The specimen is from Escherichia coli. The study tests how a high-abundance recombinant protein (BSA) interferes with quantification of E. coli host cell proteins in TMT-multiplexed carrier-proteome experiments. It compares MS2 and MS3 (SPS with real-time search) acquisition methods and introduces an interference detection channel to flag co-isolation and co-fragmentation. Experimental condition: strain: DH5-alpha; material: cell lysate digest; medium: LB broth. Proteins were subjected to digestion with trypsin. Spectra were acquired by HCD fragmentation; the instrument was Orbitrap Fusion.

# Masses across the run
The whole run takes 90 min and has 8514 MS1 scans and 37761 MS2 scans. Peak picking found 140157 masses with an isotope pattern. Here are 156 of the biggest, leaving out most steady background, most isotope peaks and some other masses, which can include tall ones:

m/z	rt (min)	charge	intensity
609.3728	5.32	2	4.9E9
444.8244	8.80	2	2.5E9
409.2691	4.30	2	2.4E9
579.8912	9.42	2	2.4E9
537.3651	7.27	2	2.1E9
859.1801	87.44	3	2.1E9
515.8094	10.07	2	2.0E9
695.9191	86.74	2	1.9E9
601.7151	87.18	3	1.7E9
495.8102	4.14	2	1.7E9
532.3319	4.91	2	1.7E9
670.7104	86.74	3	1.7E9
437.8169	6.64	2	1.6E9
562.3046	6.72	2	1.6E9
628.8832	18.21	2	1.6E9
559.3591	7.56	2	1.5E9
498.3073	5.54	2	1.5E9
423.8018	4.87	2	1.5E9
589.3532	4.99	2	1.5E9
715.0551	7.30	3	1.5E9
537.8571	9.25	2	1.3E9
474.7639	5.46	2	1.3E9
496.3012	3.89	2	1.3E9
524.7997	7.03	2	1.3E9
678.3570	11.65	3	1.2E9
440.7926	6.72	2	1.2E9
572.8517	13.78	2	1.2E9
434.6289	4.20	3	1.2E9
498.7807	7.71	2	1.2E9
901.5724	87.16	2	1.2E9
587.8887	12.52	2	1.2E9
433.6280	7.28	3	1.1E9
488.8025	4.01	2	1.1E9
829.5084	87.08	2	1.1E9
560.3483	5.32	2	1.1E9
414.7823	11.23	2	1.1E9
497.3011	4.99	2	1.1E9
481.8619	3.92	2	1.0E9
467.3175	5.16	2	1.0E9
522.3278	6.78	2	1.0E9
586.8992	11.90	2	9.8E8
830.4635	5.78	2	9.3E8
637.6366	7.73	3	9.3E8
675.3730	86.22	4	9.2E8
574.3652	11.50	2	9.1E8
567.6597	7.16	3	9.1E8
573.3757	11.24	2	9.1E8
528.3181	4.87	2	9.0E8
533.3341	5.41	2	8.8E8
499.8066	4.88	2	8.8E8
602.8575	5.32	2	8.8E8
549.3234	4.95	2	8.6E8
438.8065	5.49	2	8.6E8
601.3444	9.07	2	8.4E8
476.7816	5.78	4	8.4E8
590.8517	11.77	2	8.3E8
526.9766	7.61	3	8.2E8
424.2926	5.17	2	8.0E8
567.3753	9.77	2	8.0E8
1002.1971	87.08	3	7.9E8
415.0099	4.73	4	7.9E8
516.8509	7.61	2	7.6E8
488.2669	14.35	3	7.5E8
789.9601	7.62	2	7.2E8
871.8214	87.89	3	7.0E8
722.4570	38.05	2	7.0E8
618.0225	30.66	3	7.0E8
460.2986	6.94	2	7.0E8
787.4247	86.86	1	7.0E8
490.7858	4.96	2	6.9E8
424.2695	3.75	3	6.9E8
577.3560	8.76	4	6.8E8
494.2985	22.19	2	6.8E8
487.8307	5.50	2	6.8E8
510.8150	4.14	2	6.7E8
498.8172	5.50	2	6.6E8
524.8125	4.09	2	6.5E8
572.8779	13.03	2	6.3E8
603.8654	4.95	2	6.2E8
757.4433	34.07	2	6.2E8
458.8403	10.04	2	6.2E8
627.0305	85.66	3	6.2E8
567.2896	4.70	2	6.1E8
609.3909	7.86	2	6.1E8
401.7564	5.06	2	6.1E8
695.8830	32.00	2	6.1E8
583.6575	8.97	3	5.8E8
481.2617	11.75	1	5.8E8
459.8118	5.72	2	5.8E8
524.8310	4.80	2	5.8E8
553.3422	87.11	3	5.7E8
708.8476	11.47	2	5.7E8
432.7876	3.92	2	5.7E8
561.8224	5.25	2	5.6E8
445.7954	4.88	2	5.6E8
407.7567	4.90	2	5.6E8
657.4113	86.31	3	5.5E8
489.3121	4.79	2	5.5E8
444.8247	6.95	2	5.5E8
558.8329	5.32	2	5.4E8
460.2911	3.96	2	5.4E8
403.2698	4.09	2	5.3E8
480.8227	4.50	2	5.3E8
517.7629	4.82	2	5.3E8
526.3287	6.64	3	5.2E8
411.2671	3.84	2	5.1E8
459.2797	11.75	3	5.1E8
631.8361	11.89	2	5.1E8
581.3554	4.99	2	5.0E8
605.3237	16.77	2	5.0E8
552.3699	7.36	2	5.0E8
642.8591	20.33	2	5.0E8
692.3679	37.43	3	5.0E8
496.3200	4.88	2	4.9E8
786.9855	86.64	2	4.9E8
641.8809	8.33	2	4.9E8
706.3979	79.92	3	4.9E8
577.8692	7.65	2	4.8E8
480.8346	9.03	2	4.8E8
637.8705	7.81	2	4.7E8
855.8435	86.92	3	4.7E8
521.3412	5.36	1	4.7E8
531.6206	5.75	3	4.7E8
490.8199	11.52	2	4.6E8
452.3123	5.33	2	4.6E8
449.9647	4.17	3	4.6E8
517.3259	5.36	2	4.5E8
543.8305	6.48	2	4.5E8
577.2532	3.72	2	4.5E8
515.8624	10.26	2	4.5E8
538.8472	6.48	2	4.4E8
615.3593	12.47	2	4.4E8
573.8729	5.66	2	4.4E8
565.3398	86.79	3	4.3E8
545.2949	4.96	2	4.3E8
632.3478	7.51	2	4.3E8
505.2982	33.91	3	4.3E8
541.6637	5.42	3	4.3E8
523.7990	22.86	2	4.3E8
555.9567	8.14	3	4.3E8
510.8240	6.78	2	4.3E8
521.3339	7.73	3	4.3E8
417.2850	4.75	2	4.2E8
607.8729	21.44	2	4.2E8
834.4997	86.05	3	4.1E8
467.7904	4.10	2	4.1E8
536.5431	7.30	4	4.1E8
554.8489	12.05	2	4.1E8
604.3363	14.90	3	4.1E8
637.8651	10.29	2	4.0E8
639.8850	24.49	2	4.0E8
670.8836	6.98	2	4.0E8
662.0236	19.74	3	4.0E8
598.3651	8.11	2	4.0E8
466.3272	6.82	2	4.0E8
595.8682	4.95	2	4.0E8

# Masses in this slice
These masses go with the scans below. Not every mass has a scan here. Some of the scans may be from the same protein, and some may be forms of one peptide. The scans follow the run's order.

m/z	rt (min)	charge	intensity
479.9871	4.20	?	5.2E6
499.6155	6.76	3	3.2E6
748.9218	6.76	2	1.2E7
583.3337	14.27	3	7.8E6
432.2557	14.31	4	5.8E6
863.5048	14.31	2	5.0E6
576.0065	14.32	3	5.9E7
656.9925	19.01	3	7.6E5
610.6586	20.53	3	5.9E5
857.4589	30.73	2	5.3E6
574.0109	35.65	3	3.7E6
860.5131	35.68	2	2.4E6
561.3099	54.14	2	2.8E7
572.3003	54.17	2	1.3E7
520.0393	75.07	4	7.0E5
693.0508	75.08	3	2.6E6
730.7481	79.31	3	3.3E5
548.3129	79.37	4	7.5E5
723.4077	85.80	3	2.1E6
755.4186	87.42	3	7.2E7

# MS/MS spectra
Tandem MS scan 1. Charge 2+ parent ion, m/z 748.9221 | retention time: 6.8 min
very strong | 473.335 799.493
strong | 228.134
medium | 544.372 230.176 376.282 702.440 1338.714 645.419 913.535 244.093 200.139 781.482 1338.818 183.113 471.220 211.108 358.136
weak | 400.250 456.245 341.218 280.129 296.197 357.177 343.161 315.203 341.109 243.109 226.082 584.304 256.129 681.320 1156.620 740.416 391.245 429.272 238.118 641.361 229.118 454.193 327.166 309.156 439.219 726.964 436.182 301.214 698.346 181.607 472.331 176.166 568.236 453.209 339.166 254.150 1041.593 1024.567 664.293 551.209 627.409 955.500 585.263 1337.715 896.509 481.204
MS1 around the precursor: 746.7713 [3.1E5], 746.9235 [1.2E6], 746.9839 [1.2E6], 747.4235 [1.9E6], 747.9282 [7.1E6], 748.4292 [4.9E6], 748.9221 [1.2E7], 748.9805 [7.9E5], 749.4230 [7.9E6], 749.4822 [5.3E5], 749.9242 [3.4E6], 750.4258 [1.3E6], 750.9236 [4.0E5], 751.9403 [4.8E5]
Candidate peptides:
1. LNIDQNPGTAPK[+229.1629] (confidence 99%)
Source protein: Thioredoxin 1 (trxA, P0AA27)
Annotated peaks:
200.14,a2
211.11,b2-NH3
228.13,b2
229.12,ID internal
238.12,PGT-H2O internal
243.11,QN internal
244.09,DQ internal
256.13,PGT internal
327.17,PGTA internal
341.22,b3
343.16,NID internal
357.18,IDQ internal
358.14,DQN internal
376.28,y1
391.25,y6-H2O++
400.25,y6++
439.22,b4-NH3
456.25,b4
471.22,NIDQ internal
473.34,y2
544.37,y3
584.30,b5
627.41,y4-H2O
645.42,y4
681.32,b6-NH3
698.35,b6
702.44,y5
740.42,p-NH3++
781.48,y6-H2O
799.49,y6
896.51,y7-NH3
913.54,y7
1024.57,y8-NH3
1041.59,y8
1156.62,y9

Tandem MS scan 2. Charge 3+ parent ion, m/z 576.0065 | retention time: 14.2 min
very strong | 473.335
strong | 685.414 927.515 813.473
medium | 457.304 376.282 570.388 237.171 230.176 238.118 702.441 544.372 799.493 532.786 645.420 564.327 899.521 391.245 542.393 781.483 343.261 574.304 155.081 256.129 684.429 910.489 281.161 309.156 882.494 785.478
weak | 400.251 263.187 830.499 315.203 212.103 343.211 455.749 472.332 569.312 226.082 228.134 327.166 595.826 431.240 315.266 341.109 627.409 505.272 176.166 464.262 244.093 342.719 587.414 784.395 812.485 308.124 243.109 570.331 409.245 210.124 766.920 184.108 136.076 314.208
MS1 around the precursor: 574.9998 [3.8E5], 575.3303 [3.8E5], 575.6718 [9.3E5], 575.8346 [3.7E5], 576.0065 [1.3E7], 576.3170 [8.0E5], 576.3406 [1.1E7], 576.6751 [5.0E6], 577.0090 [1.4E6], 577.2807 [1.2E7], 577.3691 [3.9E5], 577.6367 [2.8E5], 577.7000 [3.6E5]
Against scan 1, the neutral mass is about 229.17 Da heavier. Recurring here: scan 1's y1, y2, y3, y4, y5, y6 and y6++. Shifted by that mass: scan 1's b2 to 457.30, b3 to 570.39, b4 to 685.41, b5 to 813.47, b6 to 927.52.
Candidate peptides:
1. [+229.1629]-LNIDQNPGTAPK[+229.1629] (confidence 99%)
Source protein: Thioredoxin 1 (trxA, P0AA27)
Annotated peaks:
155.08,PG internal
237.17,y2++
314.21,y4-H2O++
315.27,a1
342.72,y5-H2O++
343.21,y5-NH3++
343.26,b1
376.28,y1
391.25,y6-H2O++
400.25,y6++
457.30,b2
473.34,y2
542.39,a3
544.37,y3
570.33,p-NH3+++
570.39,b3
627.41,y4-H2O
645.42,y4
684.43,y5-H2O
685.41,b4
702.44,y5
781.48,y6-H2O
785.48,a5
799.49,y6
813.47,b5
899.52,a6
910.49,b6-NH3
927.52,b6

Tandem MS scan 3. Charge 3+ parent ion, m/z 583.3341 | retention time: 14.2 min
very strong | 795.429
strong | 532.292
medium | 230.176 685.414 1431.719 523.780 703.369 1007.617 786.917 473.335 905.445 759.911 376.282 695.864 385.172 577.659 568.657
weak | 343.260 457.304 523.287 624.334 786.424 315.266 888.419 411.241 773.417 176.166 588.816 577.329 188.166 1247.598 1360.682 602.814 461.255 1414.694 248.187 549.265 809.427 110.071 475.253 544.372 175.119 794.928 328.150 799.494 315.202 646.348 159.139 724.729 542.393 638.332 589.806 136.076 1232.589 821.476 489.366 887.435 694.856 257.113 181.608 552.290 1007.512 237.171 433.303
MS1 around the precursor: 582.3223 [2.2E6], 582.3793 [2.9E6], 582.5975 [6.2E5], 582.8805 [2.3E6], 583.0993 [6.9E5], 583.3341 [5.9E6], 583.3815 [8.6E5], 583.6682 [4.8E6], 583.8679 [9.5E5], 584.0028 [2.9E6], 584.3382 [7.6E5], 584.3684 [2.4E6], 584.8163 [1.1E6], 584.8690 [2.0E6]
Candidate peptides: unassigned

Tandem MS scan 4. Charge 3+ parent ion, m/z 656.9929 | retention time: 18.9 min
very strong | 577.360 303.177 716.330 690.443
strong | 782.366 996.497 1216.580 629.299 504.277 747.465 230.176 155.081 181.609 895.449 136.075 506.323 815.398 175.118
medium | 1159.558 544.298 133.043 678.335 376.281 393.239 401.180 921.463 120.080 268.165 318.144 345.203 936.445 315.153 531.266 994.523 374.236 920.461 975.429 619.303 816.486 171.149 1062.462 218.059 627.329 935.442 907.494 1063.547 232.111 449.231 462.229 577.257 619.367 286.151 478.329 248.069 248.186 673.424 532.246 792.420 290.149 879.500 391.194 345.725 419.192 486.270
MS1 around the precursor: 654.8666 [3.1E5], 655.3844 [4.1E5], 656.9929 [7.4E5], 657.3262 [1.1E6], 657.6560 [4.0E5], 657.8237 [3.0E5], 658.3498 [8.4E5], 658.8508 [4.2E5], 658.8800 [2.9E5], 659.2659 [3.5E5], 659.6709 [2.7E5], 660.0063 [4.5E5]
Candidate peptides:
1. [+229.1629]-YLAIGC[+57.0215]SC[+57.0215]VSPNDQR (confidence 99%)
Source protein: Putative dehydratase subunit YjiM (yjiM, P39384)
Annotated peaks:
133.04,Imm-C(cam)
136.08,Imm-Y
175.12,y1
218.06,GC[+57.0215] internal
248.07,C[+57.0215]S internal
286.15,y2-NH3
303.18,y2
315.15,y5++
401.18,y3-NH3
532.25,y4
577.36,b3
629.30,y5
690.44,b4
716.33,y6
747.47,b5
815.40,y7
879.50,a6
907.49,b6
975.43,y8
994.52,b7
1062.46,y9

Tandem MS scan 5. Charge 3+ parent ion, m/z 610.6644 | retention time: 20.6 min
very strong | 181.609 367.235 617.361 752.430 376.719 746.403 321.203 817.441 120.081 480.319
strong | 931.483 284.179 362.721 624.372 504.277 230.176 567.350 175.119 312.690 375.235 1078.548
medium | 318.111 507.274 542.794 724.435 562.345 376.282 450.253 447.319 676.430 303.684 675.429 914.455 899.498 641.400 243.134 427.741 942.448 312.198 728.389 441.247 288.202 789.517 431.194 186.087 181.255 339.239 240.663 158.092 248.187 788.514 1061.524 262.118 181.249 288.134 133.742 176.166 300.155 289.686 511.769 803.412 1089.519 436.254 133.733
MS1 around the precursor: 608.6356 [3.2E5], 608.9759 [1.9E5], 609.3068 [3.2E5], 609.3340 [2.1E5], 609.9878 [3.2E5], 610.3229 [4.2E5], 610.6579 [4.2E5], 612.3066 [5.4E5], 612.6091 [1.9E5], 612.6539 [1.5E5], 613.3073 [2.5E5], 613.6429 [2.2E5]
Candidate peptides:
1. [+229.1629]-HISGQFNAELESIR (confidence 99%)
Source protein: Phosphate-specific transport system accessory protein PhoU (phoU, P0A9K7)
Annotated peaks:
120.08,Imm-F
158.09,y1-NH3
175.12,y1
186.09,GQ internal
240.66,b2++
243.13,EL internal
262.12,FN internal
284.18,b3++
288.20,y2
303.68,b4-H2O++
312.69,b4++
339.24,a1
367.24,b1
375.24,y3
376.72,b5++
441.25,b6-H2O++
450.25,b6++
480.32,b2
504.28,y4
507.27,b7++
542.79,b8++
567.35,b3
617.36,y5
624.37,b4
724.44,a5
728.39,b11++
746.40,y6
752.43,b5
817.44,y7
899.50,b6
914.46,y8-NH3
931.48,y8
1061.52,y9-NH3
1078.55,y9

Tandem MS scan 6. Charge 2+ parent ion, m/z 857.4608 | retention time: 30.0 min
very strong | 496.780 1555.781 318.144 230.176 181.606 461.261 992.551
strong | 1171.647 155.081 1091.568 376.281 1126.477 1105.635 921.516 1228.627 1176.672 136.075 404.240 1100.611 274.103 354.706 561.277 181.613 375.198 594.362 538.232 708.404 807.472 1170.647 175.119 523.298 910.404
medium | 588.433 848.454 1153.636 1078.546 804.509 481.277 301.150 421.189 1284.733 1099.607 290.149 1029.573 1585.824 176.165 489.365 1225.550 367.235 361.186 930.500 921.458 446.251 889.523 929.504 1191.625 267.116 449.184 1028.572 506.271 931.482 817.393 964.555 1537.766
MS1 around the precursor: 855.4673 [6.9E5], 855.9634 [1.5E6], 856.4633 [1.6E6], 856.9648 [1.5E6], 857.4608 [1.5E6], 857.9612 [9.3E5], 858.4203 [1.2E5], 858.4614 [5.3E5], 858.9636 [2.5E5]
Candidate peptides:
1. [+229.1629]-TDDSFDTDVLK[+229.1629] (confidence 75%)
Source protein: Thioredoxin 1 (trxA, P0AA27), if the peptide is right
Annotated peaks:
376.28,y1
446.25,b2
489.37,y2
561.28,b3
588.43,y3
804.51,y5
848.45,p-H2O++
910.40,b6
1126.48,b8
1153.64,y8
1225.55,b9

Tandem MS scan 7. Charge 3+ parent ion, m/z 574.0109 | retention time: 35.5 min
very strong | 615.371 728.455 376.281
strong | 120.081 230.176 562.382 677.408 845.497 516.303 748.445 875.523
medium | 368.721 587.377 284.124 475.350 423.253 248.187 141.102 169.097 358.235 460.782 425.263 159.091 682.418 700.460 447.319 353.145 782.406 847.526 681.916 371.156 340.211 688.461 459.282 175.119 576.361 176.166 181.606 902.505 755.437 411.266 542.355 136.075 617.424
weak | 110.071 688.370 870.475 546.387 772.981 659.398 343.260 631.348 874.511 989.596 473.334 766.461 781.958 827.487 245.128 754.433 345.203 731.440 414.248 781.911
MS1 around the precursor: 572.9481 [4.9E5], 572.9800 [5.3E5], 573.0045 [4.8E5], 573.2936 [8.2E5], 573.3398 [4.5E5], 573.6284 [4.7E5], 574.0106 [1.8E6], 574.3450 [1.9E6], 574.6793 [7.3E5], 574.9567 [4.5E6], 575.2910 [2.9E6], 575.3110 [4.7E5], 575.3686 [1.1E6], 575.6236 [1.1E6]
Candidate peptides:
1. [+229.1629]-QTGVIFPADSVK[+229.1629] (confidence 99%)
Source protein: Uncharacterized oxidoreductase YgjR (ygjR, P42599)
Annotated peaks:
120.08,Imm-F
141.10,PA-CO internal
169.10,PA internal
245.13,FP internal
358.24,b1
376.28,y1
414.25,y6-H2O++
423.25,y6++
459.28,b2
475.35,y2
516.30,b3
562.38,y3
587.38,a4
615.37,b4
659.40,y4-H2O
677.41,y4
700.46,a5
728.46,b5
748.45,y5
827.49,y6-H2O
845.50,y6
847.53,a6
875.52,b6

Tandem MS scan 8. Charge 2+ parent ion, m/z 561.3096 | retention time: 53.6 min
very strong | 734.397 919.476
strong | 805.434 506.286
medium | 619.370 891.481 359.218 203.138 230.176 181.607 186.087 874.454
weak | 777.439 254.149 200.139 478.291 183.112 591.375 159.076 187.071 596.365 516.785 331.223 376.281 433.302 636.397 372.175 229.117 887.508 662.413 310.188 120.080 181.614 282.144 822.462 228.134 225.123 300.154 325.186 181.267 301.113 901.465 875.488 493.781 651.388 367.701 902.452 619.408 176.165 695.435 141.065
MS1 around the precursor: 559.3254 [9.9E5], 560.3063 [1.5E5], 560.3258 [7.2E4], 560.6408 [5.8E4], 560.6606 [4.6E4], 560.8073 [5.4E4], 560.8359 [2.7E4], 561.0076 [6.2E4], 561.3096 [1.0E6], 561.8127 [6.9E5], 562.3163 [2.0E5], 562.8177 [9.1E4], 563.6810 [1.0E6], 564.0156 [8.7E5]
Candidate peptides:
1. [+229.1629]-EFLDANLA (confidence 99%)
Source protein: Thioredoxin 1 (trxA, P0AA27)
Annotated peaks:
120.08,Imm-F
159.08,DA-CO internal
186.09,AN internal
187.07,DA internal
200.14,NL-CO internal
203.14,y2
228.13,NL internal
229.12,LD internal
300.15,y3-NH3
301.11,DAN internal
331.22,a1
359.22,b1
478.29,a2
506.29,b2
591.38,a3
619.37,b3
734.40,b4
777.44,a5
805.43,b5
891.48,a6
901.47,b6-H2O
902.45,b6-NH3
919.48,b6

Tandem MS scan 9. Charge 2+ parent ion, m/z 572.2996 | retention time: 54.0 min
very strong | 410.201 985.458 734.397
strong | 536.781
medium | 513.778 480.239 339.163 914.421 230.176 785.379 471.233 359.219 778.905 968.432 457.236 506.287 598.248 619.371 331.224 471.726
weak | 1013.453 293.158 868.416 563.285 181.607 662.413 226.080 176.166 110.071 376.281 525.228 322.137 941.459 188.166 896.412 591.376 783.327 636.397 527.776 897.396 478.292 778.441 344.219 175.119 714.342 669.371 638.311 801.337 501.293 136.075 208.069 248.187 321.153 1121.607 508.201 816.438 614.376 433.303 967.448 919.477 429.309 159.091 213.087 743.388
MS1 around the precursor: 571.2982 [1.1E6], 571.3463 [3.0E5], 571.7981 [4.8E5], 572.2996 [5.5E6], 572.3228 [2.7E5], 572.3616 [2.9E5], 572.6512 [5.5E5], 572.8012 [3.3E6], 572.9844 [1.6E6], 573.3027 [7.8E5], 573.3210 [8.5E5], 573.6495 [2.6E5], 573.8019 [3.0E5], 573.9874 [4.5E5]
Candidate peptides: unidentified

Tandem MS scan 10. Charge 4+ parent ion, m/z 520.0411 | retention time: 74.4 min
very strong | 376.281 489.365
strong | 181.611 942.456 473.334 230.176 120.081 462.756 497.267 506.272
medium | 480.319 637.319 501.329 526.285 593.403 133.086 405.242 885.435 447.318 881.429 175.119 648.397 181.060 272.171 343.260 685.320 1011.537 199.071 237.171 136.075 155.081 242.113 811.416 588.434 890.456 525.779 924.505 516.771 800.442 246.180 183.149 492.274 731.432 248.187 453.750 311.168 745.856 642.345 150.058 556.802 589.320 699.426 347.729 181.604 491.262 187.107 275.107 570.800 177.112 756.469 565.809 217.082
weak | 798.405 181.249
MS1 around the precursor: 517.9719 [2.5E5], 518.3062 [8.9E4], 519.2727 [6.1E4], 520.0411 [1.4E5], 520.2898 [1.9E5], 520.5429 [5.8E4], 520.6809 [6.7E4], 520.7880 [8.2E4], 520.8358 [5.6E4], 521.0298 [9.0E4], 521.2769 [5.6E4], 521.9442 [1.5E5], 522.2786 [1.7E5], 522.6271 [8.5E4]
Candidate peptides:
1. [+229.1629]-IHLTDDSFDTDVLK[+229.1629] (confidence 99%)
Source protein: Thioredoxin 1 (trxA, P0AA27)
Annotated peaks:
120.08,Imm-F
199.07,TD-H2O internal
217.08,TD internal
343.26,b1
347.73,b4++
376.28,y1
405.24,b5++
453.75,b6-H2O++
462.76,b6++
480.32,b2
489.37,y2
497.27,b7-H2O++
506.27,b7++
570.80,b8-H2O++
588.43,y3
593.40,b3
637.32,b9++
924.51,b6
1011.54,b7

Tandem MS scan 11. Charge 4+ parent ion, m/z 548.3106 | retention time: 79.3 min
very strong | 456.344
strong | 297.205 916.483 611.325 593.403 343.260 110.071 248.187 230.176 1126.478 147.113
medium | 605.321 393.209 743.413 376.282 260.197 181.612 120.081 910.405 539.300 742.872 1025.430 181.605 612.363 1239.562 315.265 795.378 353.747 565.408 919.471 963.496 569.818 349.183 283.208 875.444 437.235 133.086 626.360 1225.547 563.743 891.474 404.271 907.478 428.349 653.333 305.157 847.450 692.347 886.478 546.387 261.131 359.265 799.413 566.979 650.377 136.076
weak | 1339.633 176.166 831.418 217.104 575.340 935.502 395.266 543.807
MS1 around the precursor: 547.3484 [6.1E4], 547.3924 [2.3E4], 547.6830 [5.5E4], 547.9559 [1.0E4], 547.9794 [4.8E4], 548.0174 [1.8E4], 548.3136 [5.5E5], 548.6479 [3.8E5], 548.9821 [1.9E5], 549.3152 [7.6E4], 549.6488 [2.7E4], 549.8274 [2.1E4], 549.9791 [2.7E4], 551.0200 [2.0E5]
Compared with scan 10, the neutral mass is about 113.08 Da heavier. Shared peaks include that scan's b1 and y1. Moved by the same mass, divided by the ion's charge: that scan's b2 to 593.40 (b3 here), b4++ to 404.27 (b5++ here).
Candidate peptides:
1. [+229.1629]-IIHLTDDSFDTDVLK[+229.1629] (confidence 90%)
Source protein: Thioredoxin 1 (trxA, P0AA27)
Annotated peaks:
110.07,Imm-H
120.08,Imm-F
297.21,b3++
315.27,a1
343.26,b1
353.75,b4++
376.28,y1
395.27,b5-H2O++
404.27,b5++
428.35,a2
456.34,b2
543.81,p-H2O++++
565.41,a3
593.40,b3
692.35,y10++
742.87,y11++
799.41,y12++

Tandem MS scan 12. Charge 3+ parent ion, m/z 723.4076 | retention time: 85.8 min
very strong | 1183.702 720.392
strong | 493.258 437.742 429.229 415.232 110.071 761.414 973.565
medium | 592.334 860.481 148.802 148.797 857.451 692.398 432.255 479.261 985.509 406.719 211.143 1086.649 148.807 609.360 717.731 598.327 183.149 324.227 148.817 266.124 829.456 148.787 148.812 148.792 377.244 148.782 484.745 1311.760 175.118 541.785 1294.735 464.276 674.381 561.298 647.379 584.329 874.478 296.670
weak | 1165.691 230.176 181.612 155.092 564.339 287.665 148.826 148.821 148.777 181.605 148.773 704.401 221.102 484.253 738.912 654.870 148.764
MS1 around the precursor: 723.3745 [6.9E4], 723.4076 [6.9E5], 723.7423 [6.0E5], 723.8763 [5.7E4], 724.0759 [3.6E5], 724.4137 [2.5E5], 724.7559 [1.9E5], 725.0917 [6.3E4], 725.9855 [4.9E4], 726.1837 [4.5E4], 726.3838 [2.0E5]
Candidate peptides:
1. [+229.1629]-FSQQHQPLLVSLESLGR (confidence 99%)
Source protein: Phosphate-specific transport system accessory protein PhoU (phoU, P0A9K7)
Annotated peaks:
110.07,Imm-H
175.12,y1
183.15,PL-CO internal
211.14,PL internal
266.12,QH internal
324.23,PLL internal
377.24,b1
415.23,y4-NH3
429.23,b5++
432.26,y4
464.28,b2
484.25,b6-H2O++
484.75,b6-NH3++
493.26,b6++
541.79,b7++
561.30,y5
564.34,a3
592.33,b3
598.33,b8++
647.38,y12-H2O++
654.87,b9++
674.38,y6
692.40,a4
704.40,b10++
717.73,p-NH3+++
720.39,b4
738.91,b11-H2O++
761.41,y7
829.46,a5
857.45,b5
860.48,y8
973.57,y9
985.51,b6
1086.65,y10
1165.69,y11-H2O
1183.70,y11
1294.74,y12-NH3
1311.76,y12

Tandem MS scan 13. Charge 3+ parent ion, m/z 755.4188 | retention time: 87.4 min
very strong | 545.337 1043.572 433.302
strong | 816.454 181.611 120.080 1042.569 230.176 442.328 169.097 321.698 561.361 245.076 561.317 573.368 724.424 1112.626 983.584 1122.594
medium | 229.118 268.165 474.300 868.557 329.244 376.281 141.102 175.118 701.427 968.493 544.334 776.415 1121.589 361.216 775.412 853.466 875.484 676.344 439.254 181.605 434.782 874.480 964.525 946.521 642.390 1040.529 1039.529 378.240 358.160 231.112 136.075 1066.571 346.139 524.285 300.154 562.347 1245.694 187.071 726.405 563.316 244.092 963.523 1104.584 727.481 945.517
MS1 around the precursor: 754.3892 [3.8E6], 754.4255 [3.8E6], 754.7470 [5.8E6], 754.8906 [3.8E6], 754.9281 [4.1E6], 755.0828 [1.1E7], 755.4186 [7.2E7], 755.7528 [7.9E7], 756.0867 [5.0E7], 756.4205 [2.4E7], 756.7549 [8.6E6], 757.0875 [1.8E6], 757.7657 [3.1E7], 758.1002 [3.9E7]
Candidate peptides:
1. [+229.1629]-MIAPILDEIADEYQGK[+229.1629] (confidence 99%)
Source protein: Thioredoxin 1 (trxA, P0AA27)
Annotated peaks:
136.08,Imm-Y
361.22,b1
376.28,y1
433.30,y2
474.30,b2
544.33,y3-NH3
545.34,b3
561.36,y3
642.39,b4
724.42,y4
853.47,y5
868.56,b6
968.49,y6
983.58,b7
1039.53,y7
1040.53,y7 iso1
1112.63,b8

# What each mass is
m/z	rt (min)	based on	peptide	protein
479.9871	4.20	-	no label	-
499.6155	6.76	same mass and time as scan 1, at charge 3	LNIDQNPGTAPK[+229.1629]	trxA
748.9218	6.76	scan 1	LNIDQNPGTAPK[+229.1629]	trxA
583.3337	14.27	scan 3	no label	-
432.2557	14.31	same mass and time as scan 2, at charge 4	[+229.1629]-LNIDQNPGTAPK[+229.1629]	trxA
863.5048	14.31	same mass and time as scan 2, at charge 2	[+229.1629]-LNIDQNPGTAPK[+229.1629]	trxA
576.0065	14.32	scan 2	[+229.1629]-LNIDQNPGTAPK[+229.1629]	trxA
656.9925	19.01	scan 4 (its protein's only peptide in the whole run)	[+229.1629]-YLAIGC[+57.0215]SC[+57.0215]VSPNDQR	yjiM (rests on one peptide)
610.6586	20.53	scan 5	[+229.1629]-HISGQFNAELESIR	phoU
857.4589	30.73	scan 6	[+229.1629]-TDDSFDTDVLK[+229.1629] (uncertain)	trxA, if the peptide is right
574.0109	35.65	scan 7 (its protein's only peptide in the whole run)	[+229.1629]-QTGVIFPADSVK[+229.1629]	ygjR (rests on one peptide)
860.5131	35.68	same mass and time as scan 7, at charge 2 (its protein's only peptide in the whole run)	[+229.1629]-QTGVIFPADSVK[+229.1629]	ygjR (rests on one peptide)
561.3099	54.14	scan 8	[+229.1629]-EFLDANLA	trxA
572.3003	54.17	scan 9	no label	-
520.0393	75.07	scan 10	[+229.1629]-IHLTDDSFDTDVLK[+229.1629]	trxA
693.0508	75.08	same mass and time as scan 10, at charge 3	[+229.1629]-IHLTDDSFDTDVLK[+229.1629]	trxA
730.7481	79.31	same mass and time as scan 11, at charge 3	[+229.1629]-IIHLTDDSFDTDVLK[+229.1629]	trxA
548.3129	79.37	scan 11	[+229.1629]-IIHLTDDSFDTDVLK[+229.1629]	trxA
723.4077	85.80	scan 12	[+229.1629]-FSQQHQPLLVSLESLGR	phoU
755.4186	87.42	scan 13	[+229.1629]-MIAPILDEIADEYQGK[+229.1629]	trxA

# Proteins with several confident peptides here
- Scans 1, 2, 8, 10, 11 and 13: 5 peptides of Thioredoxin 1 (trxA, P0AA27). These scans cover residues 5-19, 38-53, 59-70 and 102-109 of its 109 residues. Scan 6 may belong here too.
- Scans 5 and 12: 2 peptides of Phosphate-specific transport system accessory protein PhoU (phoU, P0A9K7). These scans cover residues 9-22 and 117-133 of its 241 residues.